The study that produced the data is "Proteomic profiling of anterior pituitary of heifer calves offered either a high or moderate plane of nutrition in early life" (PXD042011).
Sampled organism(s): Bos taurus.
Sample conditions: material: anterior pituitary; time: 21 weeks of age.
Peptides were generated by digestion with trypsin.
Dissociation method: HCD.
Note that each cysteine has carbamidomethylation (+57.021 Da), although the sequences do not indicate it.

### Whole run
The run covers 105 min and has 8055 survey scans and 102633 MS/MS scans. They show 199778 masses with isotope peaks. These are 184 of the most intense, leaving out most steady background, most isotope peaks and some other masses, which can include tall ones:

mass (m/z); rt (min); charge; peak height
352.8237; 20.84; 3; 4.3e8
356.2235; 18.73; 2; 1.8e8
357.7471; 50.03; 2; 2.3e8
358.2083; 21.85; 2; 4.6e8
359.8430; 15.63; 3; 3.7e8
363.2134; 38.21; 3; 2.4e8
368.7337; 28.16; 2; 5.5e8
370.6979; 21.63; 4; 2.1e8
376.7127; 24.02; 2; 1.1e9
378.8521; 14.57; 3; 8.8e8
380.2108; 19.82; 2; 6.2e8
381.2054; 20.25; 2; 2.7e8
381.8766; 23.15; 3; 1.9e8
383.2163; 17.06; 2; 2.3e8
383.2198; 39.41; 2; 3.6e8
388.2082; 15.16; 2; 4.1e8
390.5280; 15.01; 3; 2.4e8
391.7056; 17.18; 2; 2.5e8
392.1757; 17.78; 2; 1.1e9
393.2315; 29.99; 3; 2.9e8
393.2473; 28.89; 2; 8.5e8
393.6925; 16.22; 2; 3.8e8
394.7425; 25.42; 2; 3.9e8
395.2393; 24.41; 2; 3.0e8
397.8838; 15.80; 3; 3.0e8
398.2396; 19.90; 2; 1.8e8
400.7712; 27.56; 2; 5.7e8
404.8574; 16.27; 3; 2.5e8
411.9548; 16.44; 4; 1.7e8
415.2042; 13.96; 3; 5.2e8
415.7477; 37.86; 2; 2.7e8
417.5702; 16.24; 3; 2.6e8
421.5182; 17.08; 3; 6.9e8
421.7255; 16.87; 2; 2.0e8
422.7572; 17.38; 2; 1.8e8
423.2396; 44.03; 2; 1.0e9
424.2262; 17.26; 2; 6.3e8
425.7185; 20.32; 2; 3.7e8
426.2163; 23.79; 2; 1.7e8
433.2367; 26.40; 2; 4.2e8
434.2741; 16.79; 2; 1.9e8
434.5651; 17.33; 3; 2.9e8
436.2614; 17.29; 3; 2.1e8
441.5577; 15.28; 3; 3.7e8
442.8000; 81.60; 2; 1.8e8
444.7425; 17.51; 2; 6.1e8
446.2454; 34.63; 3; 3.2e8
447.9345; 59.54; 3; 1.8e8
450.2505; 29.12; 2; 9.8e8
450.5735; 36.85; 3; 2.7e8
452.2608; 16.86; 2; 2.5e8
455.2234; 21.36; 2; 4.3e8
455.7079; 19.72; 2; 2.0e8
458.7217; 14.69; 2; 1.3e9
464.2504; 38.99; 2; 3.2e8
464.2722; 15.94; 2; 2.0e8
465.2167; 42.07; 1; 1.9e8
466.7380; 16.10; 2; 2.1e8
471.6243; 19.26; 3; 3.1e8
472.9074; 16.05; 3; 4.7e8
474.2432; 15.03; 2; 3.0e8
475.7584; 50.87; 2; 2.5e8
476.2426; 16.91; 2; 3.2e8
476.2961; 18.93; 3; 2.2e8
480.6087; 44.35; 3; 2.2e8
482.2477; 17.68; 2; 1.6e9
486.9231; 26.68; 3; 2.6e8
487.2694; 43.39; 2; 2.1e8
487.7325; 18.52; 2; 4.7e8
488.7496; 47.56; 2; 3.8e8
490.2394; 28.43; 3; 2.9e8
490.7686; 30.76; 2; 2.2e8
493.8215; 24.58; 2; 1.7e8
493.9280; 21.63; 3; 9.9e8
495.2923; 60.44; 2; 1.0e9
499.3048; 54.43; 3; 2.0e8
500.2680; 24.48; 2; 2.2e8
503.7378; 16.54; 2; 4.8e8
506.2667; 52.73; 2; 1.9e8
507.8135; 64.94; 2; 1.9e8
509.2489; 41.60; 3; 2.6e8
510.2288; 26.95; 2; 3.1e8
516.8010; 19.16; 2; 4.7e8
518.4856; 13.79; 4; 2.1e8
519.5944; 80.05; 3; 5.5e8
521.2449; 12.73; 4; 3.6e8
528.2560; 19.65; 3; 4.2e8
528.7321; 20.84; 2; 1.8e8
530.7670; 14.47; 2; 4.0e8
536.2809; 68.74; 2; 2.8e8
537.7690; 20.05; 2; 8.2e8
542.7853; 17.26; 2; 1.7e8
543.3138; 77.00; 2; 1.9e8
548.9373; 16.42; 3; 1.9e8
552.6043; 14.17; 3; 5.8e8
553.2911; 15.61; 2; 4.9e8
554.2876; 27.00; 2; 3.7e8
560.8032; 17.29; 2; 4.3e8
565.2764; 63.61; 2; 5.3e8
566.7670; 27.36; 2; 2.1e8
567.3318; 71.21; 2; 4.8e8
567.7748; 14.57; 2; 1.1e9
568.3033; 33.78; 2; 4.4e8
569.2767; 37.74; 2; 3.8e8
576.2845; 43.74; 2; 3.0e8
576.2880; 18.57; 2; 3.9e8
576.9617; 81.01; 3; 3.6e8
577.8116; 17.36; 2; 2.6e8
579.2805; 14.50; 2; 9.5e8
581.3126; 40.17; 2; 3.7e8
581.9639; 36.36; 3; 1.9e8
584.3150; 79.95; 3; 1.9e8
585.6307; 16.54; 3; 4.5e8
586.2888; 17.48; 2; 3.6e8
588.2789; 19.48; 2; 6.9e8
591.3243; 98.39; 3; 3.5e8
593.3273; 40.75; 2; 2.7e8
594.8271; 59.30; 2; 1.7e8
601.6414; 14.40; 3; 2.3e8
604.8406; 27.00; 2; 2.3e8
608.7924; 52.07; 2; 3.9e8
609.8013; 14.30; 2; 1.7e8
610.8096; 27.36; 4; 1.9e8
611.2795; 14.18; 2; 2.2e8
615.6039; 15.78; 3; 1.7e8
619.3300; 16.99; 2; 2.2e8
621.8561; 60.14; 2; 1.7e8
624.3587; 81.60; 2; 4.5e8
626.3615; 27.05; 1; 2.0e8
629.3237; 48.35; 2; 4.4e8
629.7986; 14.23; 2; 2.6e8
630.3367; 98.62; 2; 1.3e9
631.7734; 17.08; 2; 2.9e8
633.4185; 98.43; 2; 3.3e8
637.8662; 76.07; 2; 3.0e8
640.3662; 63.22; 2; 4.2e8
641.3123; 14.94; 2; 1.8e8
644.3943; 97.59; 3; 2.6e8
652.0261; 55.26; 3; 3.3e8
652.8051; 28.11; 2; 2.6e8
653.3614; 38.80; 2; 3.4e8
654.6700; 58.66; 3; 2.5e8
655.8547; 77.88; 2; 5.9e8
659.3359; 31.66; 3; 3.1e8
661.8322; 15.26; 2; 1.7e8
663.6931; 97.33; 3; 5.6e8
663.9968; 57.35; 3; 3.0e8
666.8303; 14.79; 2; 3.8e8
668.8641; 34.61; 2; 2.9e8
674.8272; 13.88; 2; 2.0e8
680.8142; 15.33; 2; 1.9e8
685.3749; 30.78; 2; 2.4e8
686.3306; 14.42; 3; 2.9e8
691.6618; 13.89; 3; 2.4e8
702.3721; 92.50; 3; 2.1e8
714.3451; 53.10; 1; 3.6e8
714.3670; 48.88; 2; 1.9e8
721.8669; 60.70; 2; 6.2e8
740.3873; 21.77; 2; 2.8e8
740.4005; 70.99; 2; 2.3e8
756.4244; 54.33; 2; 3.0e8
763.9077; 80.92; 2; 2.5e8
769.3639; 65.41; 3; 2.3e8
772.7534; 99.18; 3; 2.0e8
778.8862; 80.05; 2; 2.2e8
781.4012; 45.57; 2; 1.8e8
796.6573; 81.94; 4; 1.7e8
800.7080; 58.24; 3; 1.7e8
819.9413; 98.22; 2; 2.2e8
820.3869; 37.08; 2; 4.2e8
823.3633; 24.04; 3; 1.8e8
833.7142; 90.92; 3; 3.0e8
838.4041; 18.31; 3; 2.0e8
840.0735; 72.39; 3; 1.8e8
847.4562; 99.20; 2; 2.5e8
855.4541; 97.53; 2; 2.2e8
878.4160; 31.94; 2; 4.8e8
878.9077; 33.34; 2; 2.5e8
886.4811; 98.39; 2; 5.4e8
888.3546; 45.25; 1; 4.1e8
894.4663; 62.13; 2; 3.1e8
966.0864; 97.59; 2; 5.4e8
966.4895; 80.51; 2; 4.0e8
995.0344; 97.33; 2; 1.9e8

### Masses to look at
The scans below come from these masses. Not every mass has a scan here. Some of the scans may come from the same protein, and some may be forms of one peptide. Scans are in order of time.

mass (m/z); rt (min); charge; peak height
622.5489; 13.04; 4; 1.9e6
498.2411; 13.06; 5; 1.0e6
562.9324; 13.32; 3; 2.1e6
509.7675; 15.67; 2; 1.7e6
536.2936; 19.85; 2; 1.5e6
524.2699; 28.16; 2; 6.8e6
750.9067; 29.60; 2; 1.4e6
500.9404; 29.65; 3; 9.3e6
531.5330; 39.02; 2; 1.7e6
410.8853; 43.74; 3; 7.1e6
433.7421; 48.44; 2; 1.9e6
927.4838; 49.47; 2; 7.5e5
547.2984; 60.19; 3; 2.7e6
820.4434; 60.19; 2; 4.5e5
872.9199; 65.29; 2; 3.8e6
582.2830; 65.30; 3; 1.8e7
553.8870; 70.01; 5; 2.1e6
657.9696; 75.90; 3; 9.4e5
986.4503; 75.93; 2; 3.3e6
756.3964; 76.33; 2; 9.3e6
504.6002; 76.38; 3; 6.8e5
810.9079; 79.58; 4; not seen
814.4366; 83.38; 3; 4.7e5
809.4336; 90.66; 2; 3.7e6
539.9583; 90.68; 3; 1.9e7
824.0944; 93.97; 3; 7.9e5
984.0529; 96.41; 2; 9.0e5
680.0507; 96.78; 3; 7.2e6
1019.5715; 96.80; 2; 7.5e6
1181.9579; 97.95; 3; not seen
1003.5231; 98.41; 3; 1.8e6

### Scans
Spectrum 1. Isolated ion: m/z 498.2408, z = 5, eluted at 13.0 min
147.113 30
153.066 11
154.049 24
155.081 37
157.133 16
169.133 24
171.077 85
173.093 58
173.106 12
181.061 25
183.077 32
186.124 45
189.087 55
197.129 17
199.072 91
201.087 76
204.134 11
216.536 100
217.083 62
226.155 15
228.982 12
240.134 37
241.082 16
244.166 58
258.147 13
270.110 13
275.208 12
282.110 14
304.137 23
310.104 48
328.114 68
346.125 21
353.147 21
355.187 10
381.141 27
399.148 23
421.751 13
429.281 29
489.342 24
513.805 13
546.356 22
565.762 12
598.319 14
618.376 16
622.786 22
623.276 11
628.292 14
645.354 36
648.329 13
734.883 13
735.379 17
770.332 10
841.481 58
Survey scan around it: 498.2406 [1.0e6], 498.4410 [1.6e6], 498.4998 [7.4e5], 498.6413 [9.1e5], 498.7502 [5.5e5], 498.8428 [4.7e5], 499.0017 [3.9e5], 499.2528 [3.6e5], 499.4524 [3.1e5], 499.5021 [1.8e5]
Peptide: ESEAESEEKPESEGKPVSEGKPK
Posterior probability: 90%
Protein: Transcription elongation factor A protein-like 4 (TCEAL4, A0AAA9TRF8)
Peak identities:
ion	m/z
y1	147.113
a2	189.087
b2-H2O	199.072
b2	217.083
y2-H2O	226.155
y2	244.166
b3-H2O	328.114
b3	346.125
b4-H2O	399.148
y4	429.281
y10 2+	513.805
int(PVSEGK)	598.319
int(PESEGK)	628.292
y6	645.354
y14 2+	734.883
y14 2+ M+1	735.379
y8	841.481

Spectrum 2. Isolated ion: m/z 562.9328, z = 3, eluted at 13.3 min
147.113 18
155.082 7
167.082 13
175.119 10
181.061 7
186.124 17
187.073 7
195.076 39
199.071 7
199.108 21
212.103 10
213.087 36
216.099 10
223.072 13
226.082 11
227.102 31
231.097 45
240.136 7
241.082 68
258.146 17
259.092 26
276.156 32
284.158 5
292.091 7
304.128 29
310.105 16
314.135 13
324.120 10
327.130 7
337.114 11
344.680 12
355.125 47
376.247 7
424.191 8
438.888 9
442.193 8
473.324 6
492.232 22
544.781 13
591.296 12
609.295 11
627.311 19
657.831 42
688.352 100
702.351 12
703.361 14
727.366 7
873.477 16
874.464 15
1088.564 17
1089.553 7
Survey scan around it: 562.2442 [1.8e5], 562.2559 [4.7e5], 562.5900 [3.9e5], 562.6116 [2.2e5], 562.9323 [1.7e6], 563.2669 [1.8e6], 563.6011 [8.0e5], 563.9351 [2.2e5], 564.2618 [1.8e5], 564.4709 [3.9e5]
Peptide: EENPESQGKPVSEEK
Posterior probability: 99%
Protein: Transcription elongation factor A protein-like 4 (TCEAL4, A0AAA9TRF8)
Peak identities:
ion	m/z
y1	147.113
int(GK)	186.124
int(PE-CO)	199.108
int(NP)	212.103
int(SQ)	216.099
int(PE)	227.102
a2	231.097
b2-H2O	241.082
y2-H2O	258.146
b2	259.092
y2	276.156
int(PVS)	284.158
int(PES)	314.135
y6 2+	344.680
b3-H2O	355.125
y12 3+	438.888
int(PESQ)	442.193
y4	492.232
y10 2+	544.781
y5	591.296
y11 2+	609.295
int(PESQGK)	627.311
y12 2+	657.831
y6	688.352
y8	873.477
y10	1088.564

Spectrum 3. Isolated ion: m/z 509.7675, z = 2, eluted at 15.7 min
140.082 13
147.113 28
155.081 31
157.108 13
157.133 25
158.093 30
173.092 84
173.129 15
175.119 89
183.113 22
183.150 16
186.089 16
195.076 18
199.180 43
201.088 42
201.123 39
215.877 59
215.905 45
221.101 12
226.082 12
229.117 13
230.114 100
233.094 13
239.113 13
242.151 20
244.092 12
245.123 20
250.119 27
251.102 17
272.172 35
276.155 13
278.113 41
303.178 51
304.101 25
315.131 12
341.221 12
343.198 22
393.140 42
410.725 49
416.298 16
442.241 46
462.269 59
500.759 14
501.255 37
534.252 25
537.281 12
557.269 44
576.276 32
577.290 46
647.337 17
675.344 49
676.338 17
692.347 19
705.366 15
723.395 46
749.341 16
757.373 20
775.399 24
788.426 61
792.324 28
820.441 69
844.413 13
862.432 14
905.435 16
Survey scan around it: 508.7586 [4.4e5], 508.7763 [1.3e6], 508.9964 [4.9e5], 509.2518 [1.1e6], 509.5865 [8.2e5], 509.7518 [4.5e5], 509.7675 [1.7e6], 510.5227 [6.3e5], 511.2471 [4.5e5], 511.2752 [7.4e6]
Peptide: RLGDDSLSR
Posterior probability: 99%
Protein: Eukaryotic translation initiation factor 3 subunit A (EIF3A, A0AAA9S6A7)
Peak identities:
ion	m/z
y1-H2O	157.108
y1-NH3	158.093
y1	175.119
y2-NH3	245.123
b4	442.241
y4	462.269
prec-H2O 2+	500.759
prec-NH3 2+	501.255
b5	557.269
y5	577.290
y7	749.341
b7	757.373
b8	844.413
y8	862.432

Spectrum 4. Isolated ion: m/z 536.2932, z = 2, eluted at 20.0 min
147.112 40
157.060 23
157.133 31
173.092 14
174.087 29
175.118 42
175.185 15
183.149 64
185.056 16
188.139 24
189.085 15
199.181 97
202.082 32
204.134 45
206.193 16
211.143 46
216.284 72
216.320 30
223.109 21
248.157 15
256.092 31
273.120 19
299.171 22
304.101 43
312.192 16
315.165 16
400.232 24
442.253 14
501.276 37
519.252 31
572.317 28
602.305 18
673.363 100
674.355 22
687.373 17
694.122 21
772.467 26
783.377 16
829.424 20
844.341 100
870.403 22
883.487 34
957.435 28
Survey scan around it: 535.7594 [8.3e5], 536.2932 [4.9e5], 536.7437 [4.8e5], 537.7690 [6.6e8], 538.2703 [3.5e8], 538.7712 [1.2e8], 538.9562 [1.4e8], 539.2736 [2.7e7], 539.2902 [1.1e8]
Peptide: STPLTATPGAR
Posterior probability: 99%
Protein: Vesicle transport through interaction with t-SNAREs homolog 1B (VTI1B, Q2KIU0)
Peak identities:
ion	m/z
y1	175.118
b2	189.085
int(TPL)	312.192
y4	400.232
y9 2+	442.253
y5	501.276
y6	572.317
y7	673.363
y9	883.487

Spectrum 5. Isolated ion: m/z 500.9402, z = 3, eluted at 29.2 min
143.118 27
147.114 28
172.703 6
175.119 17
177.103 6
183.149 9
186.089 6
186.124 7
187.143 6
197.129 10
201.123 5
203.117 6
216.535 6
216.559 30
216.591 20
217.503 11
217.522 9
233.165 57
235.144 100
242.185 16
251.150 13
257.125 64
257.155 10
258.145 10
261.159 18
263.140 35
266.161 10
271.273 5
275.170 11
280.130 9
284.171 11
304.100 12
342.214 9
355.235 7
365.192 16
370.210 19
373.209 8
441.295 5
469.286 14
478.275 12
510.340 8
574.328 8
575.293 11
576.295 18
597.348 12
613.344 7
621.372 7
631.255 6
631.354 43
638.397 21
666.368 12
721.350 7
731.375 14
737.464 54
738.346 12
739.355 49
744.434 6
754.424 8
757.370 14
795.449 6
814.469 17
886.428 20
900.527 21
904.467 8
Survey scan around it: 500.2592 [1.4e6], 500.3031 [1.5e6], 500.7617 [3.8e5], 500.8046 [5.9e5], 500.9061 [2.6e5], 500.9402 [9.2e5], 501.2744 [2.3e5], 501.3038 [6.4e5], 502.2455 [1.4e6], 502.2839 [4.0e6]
Peptide: RVGGVQCLGGTGALR
Posterior probability: 90%
Protein: Aspartate aminotransferase, cytoplasmic (GOT1, P33097)
Peak identities:
ion	m/z
y1	175.119
b4-NH3 2+	177.103
b5 2+	235.144
y3-NH3	342.214
b5	469.286
y6	574.328
b6	597.348
y7-H2O	613.344
y7	631.354
b7-H2O	739.355
y8	744.434
b7	757.370
y9	904.467

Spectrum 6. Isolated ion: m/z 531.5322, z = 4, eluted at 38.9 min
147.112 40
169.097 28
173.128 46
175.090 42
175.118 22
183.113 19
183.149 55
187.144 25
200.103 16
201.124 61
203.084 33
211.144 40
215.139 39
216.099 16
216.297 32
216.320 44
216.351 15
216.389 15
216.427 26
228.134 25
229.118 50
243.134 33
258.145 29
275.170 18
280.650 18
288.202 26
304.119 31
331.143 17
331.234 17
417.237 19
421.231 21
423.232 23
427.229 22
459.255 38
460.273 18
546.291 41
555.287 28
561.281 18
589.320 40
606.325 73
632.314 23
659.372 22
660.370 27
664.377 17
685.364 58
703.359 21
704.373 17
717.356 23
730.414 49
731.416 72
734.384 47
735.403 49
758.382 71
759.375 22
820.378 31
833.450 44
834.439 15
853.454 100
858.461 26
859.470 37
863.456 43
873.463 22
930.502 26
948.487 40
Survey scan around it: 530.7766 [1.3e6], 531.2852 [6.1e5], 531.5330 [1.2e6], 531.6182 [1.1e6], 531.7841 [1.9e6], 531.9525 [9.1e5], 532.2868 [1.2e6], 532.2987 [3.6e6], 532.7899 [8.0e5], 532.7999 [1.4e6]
Peptide: GDLPREPLTATTLPDRDQK
Posterior probability: 35%
Protein: Thymopoietin (TMPO, F1MCA8), if the peptide is right
Peak identities:
ion	m/z
y1	147.112
a3	258.145
y2	275.170
y7-H2O 2+	427.229
y4	546.291
y6	758.382
y7-H2O	853.454
b16-H2O 2+	858.461
Apparently also in the isolation window: LDVQFSGPAK, 2+, precursor 531.29. Ions: b2 229.118, y5 459.255, y6 606.325, y7 734.384, y8 833.450

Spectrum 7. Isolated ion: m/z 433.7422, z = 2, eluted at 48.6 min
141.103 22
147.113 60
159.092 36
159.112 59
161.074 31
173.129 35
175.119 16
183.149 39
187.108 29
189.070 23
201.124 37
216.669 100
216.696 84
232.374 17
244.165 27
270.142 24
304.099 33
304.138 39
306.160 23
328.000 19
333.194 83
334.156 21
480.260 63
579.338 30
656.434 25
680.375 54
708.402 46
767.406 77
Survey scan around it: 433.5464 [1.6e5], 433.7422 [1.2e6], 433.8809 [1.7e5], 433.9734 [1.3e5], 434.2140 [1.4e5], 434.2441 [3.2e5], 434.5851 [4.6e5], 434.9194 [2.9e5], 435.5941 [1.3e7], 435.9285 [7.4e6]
Peptide: VSTVFWK
Posterior probability: 99%
Protein: Eukaryotic translation initiation factor 3 subunit A (EIF3A, A0AAA9S6A7)
Peak identities:
ion	m/z
y1	147.113
imm(W)	159.092
a2	159.112
int(TV-CO)	173.129
b2	187.108
int(TV)	201.124
b3-H2O	270.142
int(FW-CO)	306.160
y2	333.194
int(FW)	334.156
y3	480.260
y5	680.375
y6	767.406

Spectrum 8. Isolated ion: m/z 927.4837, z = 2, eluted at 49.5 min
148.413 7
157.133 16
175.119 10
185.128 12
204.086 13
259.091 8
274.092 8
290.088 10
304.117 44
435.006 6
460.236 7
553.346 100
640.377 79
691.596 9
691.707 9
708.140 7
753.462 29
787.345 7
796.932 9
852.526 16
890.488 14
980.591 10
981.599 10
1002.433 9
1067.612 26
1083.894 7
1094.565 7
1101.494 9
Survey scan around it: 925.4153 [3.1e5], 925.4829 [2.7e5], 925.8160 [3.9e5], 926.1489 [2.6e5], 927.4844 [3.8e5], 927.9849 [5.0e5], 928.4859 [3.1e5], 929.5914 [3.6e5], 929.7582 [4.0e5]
Peptide: ALEESEQSQVISPPLAR
Posterior probability: 99%
Protein: Thymopoietin (TMPO, F1MCA8)
Peak identities:
ion	m/z
a2	157.133
y1	175.119
b2	185.128
int(EE)	259.091
y5	553.346
y6	640.377
y7	753.462
b7	787.345
y8	852.526
y9	980.591
y9 M+1	981.599
b9	1002.433
y10	1067.612
b10	1101.494

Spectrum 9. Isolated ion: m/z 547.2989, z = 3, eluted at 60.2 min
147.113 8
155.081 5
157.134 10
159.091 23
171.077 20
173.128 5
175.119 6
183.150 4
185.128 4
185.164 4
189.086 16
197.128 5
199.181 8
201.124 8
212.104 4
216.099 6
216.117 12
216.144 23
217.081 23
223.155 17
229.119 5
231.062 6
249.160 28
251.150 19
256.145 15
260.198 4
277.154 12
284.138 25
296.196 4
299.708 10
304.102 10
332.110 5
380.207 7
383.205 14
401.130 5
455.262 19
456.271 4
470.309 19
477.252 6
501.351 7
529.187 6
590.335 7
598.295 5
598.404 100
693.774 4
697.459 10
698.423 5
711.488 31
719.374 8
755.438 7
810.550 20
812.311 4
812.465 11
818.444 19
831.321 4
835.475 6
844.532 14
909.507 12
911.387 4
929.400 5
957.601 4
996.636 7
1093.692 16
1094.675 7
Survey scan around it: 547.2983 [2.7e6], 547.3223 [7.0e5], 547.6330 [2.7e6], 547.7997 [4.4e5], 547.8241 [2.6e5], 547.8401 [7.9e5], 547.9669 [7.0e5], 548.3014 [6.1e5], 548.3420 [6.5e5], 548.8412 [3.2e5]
Peptide: TDDSQPWVLPVVRK
Posterior probability: 99%
Protein: Aspartate aminotransferase, cytoplasmic (GOT1, P33097)
Peak identities:
ion	m/z
y1	147.113
imm(W)	159.091
a2	189.086
b2	217.081
int(PVV)	296.196
y5 2+	299.708
b3	332.110
int(PWV)	383.205
b4-H2O	401.130
y4	501.351
b5-H2O	529.187
y5	598.404
y6	711.488
y7	810.550
b8-H2O	911.387
b8	929.400
y8	996.636
y9	1093.692

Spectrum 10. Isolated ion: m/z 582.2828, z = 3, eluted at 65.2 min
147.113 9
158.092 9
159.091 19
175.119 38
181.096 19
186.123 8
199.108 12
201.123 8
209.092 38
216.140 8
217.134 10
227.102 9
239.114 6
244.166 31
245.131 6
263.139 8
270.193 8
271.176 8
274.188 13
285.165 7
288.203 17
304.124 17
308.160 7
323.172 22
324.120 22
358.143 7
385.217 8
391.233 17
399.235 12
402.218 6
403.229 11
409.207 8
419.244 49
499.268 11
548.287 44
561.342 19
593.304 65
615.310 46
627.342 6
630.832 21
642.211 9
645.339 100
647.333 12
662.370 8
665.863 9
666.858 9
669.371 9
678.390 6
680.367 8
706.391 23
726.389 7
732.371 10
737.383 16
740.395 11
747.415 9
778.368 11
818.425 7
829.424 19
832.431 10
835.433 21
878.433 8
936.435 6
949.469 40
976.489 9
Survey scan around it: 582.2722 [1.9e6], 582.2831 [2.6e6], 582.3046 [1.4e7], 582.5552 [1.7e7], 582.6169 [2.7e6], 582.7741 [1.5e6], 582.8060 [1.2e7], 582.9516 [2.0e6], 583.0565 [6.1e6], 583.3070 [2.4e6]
Peptide: HTLFFYSAYPDEVR
Posterior probability: 99%
Protein: Arylsulfatase A (ARSA, Q08DD1)
Peak identities:
ion	m/z
y1-NH3	158.092
y1	175.119
b2	239.114
y2	274.188
y5 2+	308.160
y3-H2O	385.217
y3	403.229
b4	499.268
y5	615.310
y6	778.368
b7-H2O	878.433
y8	936.435
b8-H2O	949.469
Apparently also in the isolation window: EPDLRLENVQRFPSPEMIR, 4+, precursor 582.30. Ions: b2 227.102, y2 288.203, y3 419.244, y4 548.287, y5 645.339, y6 732.371, y7 829.424, y8 976.489

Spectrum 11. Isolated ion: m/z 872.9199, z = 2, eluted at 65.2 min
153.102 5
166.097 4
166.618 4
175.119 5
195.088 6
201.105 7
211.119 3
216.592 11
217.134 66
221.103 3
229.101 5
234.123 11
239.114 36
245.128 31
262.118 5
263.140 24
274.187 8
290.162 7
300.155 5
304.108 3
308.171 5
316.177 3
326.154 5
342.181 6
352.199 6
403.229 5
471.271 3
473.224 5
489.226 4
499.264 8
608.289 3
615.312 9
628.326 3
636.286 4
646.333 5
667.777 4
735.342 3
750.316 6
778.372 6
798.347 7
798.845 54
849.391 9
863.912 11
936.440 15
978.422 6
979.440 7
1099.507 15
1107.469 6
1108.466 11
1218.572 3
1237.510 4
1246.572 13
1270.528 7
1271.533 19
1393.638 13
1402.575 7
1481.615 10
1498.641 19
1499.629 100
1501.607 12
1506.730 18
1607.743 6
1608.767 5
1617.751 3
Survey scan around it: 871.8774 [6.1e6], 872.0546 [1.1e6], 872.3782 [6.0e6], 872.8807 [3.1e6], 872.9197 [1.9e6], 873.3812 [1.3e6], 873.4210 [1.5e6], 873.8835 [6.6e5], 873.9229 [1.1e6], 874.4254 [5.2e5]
Same neutral mass as scan 10, in a different charge state and at about the same time. The peaks in common include scan 10's b2, b4, y1, y2, y3, y5, y6 and y8.
Peptide: HTLFFYSAYPDEVR
Posterior probability: 99%
Protein: Arylsulfatase A (ARSA, Q08DD1)
Peak identities:
ion	m/z
y1	175.119
a2	211.119
b2-H2O	221.103
b2	239.114
y2	274.187
b3	352.199
y3	403.229
a4	471.271
b4	499.264
y5	615.312
b5-H2O	628.326
b5	646.333
y6	778.372
prec-H2O 2+	863.912
y8	936.440
y9	1099.507
y10	1246.572
y11	1393.638
y12	1506.730

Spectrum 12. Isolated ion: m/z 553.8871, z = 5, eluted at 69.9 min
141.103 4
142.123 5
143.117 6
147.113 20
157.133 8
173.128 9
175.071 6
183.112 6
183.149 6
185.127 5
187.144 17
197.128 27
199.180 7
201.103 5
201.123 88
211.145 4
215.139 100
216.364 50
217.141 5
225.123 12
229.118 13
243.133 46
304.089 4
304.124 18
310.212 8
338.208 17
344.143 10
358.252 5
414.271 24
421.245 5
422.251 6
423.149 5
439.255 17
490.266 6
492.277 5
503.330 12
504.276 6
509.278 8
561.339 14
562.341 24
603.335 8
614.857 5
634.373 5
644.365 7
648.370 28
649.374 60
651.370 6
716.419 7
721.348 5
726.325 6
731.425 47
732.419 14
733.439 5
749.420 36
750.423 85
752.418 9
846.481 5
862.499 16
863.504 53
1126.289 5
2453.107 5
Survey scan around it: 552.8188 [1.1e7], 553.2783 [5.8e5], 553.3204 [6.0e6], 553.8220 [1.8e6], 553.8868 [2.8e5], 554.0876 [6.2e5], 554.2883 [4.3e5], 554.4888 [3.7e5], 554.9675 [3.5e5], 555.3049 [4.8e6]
Peptide: DLDIFDRVGHSTAHDEIIPMSIRK
Posterior probability: 90%
Protein: Malectin (MLEC, A0AAA9TDE9)
Peak identities:
ion	m/z
y1	147.113
a2	201.123
b2	229.118
b3	344.143
y4	503.330
y13 3+	504.276
y5	634.373
y6	731.425
Apparently also in the isolation window: ELLTSFGPLK, 2+, precursor 552.82. Ions: b2 243.133, y4 414.271, y5 561.339, y6 648.370, y7 749.420, y8 862.499

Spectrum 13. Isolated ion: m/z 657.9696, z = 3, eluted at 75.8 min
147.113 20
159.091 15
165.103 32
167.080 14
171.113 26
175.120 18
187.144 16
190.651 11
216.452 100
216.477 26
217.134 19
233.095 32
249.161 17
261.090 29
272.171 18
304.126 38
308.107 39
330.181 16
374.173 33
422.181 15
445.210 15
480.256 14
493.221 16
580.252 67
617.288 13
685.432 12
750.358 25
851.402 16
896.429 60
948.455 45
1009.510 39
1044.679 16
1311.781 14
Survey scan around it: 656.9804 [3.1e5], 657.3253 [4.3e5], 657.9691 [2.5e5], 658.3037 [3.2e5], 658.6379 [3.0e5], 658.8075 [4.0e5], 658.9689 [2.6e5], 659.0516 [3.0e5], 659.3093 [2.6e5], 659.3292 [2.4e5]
Peptide: EMFPFEAATPTGISASCR
Posterior probability: 90%
Protein: Thymopoietin (TMPO, F1MCA8)
Peak identities:
ion	m/z
y1	175.120
a2	233.095
b2	261.090
int(PFE)	374.173
y3	422.181
int(PFEA)	445.210
y4	493.221
y5	580.252
y7	750.358
y8	851.402
y9	948.455

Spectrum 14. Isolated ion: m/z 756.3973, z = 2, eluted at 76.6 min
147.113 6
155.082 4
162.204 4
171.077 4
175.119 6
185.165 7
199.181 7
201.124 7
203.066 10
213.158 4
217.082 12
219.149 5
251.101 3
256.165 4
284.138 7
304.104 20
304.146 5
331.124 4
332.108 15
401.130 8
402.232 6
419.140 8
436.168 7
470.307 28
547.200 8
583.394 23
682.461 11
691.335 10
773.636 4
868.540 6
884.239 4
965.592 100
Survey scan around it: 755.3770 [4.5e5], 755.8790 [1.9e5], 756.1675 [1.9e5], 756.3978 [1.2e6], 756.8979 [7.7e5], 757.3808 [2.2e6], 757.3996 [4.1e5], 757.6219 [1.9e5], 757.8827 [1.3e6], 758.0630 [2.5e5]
Compared with scan 9, the neutral mass is about 128.09 Da lighter. The peaks in common include that scan's b2 and b3. Shifted by that mass: that scan's y5 to 470.307 (y4 here), y6 to 583.394 (y5 here), y7 to 682.461 (y6 here), y8 to 868.540 (y7 here), y9 to 965.592 (y8 here).
Peptide: TDDSQPWVLPVVR
Posterior probability: 99%
Protein: Aspartate aminotransferase, cytoplasmic (GOT1, P33097)
Peak identities:
ion	m/z
y1	175.119
int(VL-CO)	185.165
int(DS)	203.066
int(VL)	213.158
b2	217.082
int(PW)	284.138
int(DSQ)	331.124
b3	332.108
b4-H2O	401.130
b4	419.140
y4	470.307
b5	547.200
y5	583.394
y6	682.461
y7	868.540
y8	965.592

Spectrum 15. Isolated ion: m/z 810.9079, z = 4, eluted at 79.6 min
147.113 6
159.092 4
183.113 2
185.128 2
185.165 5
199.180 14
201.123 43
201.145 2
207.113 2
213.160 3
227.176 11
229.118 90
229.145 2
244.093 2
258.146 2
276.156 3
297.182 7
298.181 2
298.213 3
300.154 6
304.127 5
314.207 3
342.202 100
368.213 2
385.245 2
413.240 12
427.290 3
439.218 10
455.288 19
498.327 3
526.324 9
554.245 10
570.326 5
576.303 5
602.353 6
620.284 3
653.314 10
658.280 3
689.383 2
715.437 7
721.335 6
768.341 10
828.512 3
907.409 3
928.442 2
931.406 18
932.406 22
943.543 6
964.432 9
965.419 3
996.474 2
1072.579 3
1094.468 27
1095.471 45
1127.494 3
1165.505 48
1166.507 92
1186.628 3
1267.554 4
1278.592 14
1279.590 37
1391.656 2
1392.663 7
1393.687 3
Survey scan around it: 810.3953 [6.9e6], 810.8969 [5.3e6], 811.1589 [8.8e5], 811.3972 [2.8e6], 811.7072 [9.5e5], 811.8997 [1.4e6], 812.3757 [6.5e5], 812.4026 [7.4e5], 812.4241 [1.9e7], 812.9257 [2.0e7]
Peptide: TDKPRPEDKDDLDVTELSNEDLLDQLVK
Posterior probability: 90%
Protein: Thymopoietin (TMPO, F1MCA8)
Peak identities:
ion	m/z
y1	147.113
y5	602.353
y6	715.437
y7	828.512
y8	943.543
y9	1072.579
y10	1186.628
b11-H2O	1279.590
b12-H2O	1392.663
b12-NH3	1393.687
Apparently also in the isolation window: DLLIAYYDVDYEK, 2+, precursor 810.40. Ions: b2 229.118, y2 276.156, b3 342.202, y3 439.218, b4 455.288, b5 526.324, y4 554.245, y5 653.314, b6 689.383, y6 768.341, y7 931.406, y8 1094.468, y9 1165.505, y10 1278.592

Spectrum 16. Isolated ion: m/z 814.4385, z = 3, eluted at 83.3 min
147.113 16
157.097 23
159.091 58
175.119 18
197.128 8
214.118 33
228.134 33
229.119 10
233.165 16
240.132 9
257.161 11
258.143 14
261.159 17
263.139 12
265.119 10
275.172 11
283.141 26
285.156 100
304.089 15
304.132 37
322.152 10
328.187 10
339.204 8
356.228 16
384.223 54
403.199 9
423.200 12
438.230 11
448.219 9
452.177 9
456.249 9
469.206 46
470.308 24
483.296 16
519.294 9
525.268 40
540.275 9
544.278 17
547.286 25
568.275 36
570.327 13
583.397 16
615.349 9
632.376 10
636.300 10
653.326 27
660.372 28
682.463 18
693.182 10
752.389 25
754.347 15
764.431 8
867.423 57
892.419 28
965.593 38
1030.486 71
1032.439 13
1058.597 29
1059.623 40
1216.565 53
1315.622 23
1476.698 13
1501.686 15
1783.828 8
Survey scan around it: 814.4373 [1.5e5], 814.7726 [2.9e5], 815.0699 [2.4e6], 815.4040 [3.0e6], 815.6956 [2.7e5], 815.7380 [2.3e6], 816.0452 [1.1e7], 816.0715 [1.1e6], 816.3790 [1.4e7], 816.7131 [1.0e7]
Compared with scan 14, the neutral mass is about 929.51 Da heavier. The peaks in common include scan 14's y1, y4, y5, y6 and y8. Moved by the same mass: scan 14's b5 to 1476.698 (b14 here).
Peptide: VNLGVGAYRTDDSQPWVLPVVR
Posterior probability: 90%
Protein: Aspartate aminotransferase, cytoplasmic (GOT1, P33097)
Peak identities:
ion	m/z
imm(W)	159.091
y1	175.119
b2	214.118
int(VGA)	228.134
y2-NH3	257.161
int(NLG)	285.156
y3-NH3	356.228
b4	384.223
y4	470.308
b5	483.296
y5	583.397
y6	682.463
y8	965.593
b14	1476.698

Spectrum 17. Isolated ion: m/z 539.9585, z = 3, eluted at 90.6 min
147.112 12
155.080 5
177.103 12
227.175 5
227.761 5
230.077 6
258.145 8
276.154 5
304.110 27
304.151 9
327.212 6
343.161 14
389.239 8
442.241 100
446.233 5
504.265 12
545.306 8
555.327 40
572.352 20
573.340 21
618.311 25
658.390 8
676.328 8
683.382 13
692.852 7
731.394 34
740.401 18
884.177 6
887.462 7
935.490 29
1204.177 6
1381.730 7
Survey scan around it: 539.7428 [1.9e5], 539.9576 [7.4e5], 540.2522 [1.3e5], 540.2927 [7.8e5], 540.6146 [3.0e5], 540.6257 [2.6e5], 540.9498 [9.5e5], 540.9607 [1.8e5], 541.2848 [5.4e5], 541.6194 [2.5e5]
Peptide: RGLDLQGFLNDLEK
Posterior probability: 99%
Protein: Aspartate aminotransferase, cytoplasmic (GOT1, P33097)
Peak identities:
ion	m/z
y1	147.112
int(ND)	230.077
y2-H2O	258.145
y2	276.154
b3	327.212
int(LND)	343.161
y3	389.239
b4	442.241
y4	504.265
b5	555.327
y5	618.311
b6	683.382
y6	731.394
b7	740.401
b8	887.462
y8	935.490

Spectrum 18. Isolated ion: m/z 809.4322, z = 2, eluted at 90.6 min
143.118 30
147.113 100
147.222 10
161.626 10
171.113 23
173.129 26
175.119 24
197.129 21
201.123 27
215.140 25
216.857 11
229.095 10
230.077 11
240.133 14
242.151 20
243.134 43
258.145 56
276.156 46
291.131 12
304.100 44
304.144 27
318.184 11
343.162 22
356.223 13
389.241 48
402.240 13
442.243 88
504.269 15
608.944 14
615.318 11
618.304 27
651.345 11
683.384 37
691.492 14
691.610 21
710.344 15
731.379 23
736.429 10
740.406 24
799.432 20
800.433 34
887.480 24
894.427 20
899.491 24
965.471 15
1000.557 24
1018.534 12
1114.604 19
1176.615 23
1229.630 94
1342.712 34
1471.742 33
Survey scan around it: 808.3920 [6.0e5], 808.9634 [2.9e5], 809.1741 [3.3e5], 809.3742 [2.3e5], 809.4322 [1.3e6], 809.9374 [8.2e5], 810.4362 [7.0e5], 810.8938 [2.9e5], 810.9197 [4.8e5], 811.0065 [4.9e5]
Same neutral mass as scan 17, at another charge and at about the same time. Recurring here: that scan's b6, b7, b8, y1, y2, y3, y4 and y5.
Peptide: RGLDLQGFLNDLEK
Posterior probability: 99%
Protein: Aspartate aminotransferase, cytoplasmic (GOT1, P33097)
Peak identities:
ion	m/z
int(GL-CO)	143.118
y1	147.113
int(GL)	171.113
int(LE-CO)	215.140
int(ND)	230.077
int(LQ)	242.151
int(LE)	243.134
y2-H2O	258.145
y2	276.156
int(GFL)	318.184
int(LND)	343.162
y3	389.241
b4	442.243
y4	504.269
b11 2+	615.318
y5	618.304
b6	683.384
y13 2+	731.379
b7	740.406
prec-H2O 2+	800.433
b8	887.480
b9	1000.557
b10	1114.604
b11	1229.630
b12	1342.712
b13	1471.742

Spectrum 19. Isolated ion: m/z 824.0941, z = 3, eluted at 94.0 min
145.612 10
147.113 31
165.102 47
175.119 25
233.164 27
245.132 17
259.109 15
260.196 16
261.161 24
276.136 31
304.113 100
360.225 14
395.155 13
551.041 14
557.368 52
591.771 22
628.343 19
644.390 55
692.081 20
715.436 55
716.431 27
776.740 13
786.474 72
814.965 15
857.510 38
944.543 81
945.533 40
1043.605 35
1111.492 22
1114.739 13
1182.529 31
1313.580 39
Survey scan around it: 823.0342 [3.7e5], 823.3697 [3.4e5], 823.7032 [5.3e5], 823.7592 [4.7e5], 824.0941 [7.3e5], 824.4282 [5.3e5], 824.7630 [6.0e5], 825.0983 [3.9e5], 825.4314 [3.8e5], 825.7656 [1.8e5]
Peptide: SSSSSPQHELAAMLVSAAASPSLIK selected as M+1
Posterior probability: 99%
Protein: Thymopoietin (TMPO, F1MCA8)
Peak identities:
ion	m/z
y1	147.113
int(ML)	245.132
y2	260.196
y5	557.368
b12 2+	591.771
y6	644.390
y7	715.436
y8	786.474
y9	857.510
y10	944.543
y11	1043.605
b11	1111.492
b12	1182.529
b13	1313.580

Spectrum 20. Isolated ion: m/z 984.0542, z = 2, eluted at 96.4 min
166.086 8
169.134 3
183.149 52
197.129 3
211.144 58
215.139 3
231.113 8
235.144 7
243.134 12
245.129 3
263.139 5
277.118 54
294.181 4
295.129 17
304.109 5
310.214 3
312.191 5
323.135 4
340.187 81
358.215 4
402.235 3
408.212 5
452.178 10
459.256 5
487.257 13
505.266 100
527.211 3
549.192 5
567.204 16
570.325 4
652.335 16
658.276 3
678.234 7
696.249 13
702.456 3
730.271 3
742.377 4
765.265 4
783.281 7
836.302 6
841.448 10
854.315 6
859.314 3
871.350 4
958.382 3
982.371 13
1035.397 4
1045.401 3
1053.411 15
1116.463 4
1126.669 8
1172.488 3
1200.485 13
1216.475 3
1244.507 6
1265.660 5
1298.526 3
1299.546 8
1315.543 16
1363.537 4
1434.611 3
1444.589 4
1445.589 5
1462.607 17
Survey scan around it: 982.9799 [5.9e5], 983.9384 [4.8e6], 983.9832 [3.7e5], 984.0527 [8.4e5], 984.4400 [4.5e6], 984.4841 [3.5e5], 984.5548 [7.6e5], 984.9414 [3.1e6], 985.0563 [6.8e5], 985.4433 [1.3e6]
Peptide: no reliable match

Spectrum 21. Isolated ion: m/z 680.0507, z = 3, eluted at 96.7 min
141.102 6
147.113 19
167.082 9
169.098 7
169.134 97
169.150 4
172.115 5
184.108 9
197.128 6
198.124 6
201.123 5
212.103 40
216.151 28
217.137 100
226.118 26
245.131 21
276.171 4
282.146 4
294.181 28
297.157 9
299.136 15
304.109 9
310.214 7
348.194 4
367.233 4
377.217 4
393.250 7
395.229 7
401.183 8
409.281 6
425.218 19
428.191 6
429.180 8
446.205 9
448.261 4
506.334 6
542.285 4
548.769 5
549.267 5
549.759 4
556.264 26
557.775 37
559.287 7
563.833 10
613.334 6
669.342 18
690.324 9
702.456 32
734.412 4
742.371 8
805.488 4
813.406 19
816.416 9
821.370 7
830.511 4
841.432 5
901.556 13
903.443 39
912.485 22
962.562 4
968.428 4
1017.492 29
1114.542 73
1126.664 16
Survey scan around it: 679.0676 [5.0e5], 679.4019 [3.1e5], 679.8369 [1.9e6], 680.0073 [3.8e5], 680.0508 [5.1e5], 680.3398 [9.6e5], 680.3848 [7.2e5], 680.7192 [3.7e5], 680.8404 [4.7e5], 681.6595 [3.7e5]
Peptide: APPSIFAEVPQAQPVLVFK
Posterior probability: 99%
Protein: Aspartate aminotransferase, cytoplasmic (GOT1, P33097)
Peak identities:
ion	m/z
a2	141.102
y1	147.113
b2	169.098
y3 2+	197.128
y2-H2O	276.171
int(PPS)	282.146
y2	294.181
int(PQA)	297.157
int(PVL)	310.214
int(SIF)	348.194
y3	393.250
int(PPSI)	395.229
int(PVLV)	409.281
int(PQAQ)	425.218
b5-H2O	448.261
y4	506.334
y10 2+	563.833
b6	613.334
y6	702.456
b8	813.406
y7	830.511
y8	901.556
b9	912.485
y10	1126.664
Apparently also in the isolation window: IMPNSFIMMFK, 2+, precursor 679.84. Ions: b2 245.131, y4 556.264, y5 669.342, b6 690.324, y6 816.416, y7 903.443, y8 1017.492, y9 1114.542

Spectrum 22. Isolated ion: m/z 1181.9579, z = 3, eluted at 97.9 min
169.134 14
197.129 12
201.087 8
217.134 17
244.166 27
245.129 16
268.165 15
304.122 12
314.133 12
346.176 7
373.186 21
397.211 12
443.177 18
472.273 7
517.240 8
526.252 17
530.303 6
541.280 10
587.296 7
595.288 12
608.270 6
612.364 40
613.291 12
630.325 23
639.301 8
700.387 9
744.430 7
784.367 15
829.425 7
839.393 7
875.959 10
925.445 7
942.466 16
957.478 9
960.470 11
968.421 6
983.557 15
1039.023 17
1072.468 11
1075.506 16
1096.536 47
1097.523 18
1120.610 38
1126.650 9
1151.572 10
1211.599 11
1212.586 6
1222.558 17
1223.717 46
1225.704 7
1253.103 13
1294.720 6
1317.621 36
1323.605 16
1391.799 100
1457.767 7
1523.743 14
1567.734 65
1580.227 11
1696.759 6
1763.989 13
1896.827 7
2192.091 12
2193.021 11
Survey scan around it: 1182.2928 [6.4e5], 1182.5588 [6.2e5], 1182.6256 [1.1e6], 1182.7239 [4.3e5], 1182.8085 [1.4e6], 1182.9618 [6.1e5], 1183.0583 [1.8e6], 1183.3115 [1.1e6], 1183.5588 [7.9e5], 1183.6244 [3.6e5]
Peptide: ASNPFLPSGAPATGPSITNPFQPAPPATLTLNQLR
Posterior probability: 90%
Protein: Epsin 1 (EPN1, F1N579)
Peak identities:
ion	m/z
int(PFQ)	373.186
b5	517.240
y4	530.303
int(PFQPA)	541.280
y11 2+	612.364
b6-NH3	613.291
b6	630.325
y6	744.430
b10-NH3	925.445
b10	942.466
y10	1126.650
b13	1211.599
y11	1223.717
y13	1391.799
y29 2+	1457.767
y16	1763.989

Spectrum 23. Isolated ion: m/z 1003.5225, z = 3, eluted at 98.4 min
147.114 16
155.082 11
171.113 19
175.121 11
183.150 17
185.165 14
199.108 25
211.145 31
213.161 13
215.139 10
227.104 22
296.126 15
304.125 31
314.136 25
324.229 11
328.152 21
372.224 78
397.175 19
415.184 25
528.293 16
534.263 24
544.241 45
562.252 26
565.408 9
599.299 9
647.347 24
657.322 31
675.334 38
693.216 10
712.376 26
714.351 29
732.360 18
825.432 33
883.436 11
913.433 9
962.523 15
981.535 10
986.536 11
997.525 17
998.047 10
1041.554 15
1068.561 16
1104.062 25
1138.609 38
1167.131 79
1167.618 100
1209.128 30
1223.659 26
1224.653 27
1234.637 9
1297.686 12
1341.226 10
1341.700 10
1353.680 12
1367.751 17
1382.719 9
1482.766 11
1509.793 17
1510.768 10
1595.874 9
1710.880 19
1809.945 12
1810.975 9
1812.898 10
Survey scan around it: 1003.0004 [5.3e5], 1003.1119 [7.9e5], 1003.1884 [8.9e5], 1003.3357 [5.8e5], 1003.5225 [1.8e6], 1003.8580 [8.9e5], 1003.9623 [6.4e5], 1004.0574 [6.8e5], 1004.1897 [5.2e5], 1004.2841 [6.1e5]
Peptide: TPESFLGPNAALVDLDSLVSRPGPAMPGAK selected as M+1
Posterior probability: 99%
Protein: Epsin 1 (EPN1, F1N579)
Peak identities:
ion	m/z
y1	147.114
int(GP)	155.082
a2	171.113
int(LV-CO)	185.165
b2	199.108
int(LV)	213.161
int(PE)	227.104
int(PES-H2O)	296.126
int(PES)	314.136
b3	328.152
y4	372.224
b4-H2O	397.175
b4	415.184
b5-H2O	544.241
b5	562.252
b6-H2O	657.322
b6	675.334
b7-H2O	714.351
b7	732.360
y9	825.432
y10	981.535
y20 2+	997.525
y11	1068.561
y23 2+	1138.609
y24 2+	1167.131
y12	1167.618
b24-NH3 2+	1209.128
y25 2+	1223.659
b13	1297.686
y14	1367.751
y15	1482.766
y16	1595.874
y17	1710.880
y18	1809.945

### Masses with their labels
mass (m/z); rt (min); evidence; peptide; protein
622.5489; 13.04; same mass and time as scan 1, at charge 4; ESEAESEEKPESEGKPVSEGKPK; TCEAL4
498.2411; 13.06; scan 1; ESEAESEEKPESEGKPVSEGKPK; TCEAL4
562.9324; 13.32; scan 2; EENPESQGKPVSEEK; TCEAL4
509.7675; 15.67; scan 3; RLGDDSLSR; EIF3A
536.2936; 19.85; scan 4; STPLTATPGAR; VTI1B
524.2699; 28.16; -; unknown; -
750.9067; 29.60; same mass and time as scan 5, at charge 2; RVGGVQCLGGTGALR; GOT1
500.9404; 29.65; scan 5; RVGGVQCLGGTGALR; GOT1
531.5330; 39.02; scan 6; GDLPREPLTATTLPDRDQK (only a guess); TMPO, if the peptide is right
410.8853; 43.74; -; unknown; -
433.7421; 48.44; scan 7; VSTVFWK; EIF3A
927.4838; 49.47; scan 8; ALEESEQSQVISPPLAR; TMPO
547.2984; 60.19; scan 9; TDDSQPWVLPVVRK; GOT1
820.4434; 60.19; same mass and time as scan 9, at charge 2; TDDSQPWVLPVVRK; GOT1
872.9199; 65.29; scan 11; HTLFFYSAYPDEVR; ARSA
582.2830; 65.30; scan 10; HTLFFYSAYPDEVR; ARSA
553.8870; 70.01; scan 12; DLDIFDRVGHSTAHDEIIPMSIRK; MLEC
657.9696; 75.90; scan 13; EMFPFEAATPTGISASCR; TMPO
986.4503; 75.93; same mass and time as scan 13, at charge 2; EMFPFEAATPTGISASCR; TMPO
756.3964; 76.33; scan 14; TDDSQPWVLPVVR; GOT1
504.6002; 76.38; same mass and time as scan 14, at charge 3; TDDSQPWVLPVVR; GOT1
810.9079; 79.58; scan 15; TDKPRPEDKDDLDVTELSNEDLLDQLVK; TMPO
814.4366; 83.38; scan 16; VNLGVGAYRTDDSQPWVLPVVR; GOT1
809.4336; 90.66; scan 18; RGLDLQGFLNDLEK; GOT1
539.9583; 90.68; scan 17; RGLDLQGFLNDLEK; GOT1
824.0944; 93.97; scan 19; SSSSSPQHELAAMLVSAAASPSLIK selected as M+1; TMPO
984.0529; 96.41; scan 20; unknown; -
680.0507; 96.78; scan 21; APPSIFAEVPQAQPVLVFK; GOT1
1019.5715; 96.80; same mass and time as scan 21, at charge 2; APPSIFAEVPQAQPVLVFK; GOT1
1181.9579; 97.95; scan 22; ASNPFLPSGAPATGPSITNPFQPAPPATLTLNQLR; EPN1
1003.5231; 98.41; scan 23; TPESFLGPNAALVDLDSLVSRPGPAMPGAK selected as M+1; EPN1

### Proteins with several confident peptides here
- Scans 1 and 2: 2 peptides of Transcription elongation factor A protein-like 4 (TCEAL4, A0AAA9TRF8). These scans cover residues 170-184 and 187-209 of its 325 residues.
- Scans 3 and 7: 2 peptides of Eukaryotic translation initiation factor 3 subunit A (EIF3A, A0AAA9S6A7). These scans cover residues 279-285 and 877-885 of its 1411 residues.
- Scans 5, 9, 14, 16, 17, 18 and 21: 6 peptides of Aspartate aminotransferase, cytoplasmic (GOT1, P33097). These scans cover residues 2-20, 34-56, 100-114 and 167-180 of its 413 residues.
- Scans 8, 13, 15 and 19: 4 peptides of Thymopoietin (TMPO, F1MCA8). These scans cover residues 99-126, 287-311, 355-371 and 545-562 of its 652 residues. Scan 6 may belong here too.
- Scans 22 and 23: 2 peptides of Epsin 1 (EPN1, F1N579). These scans cover residues 472-536 of its 578 residues.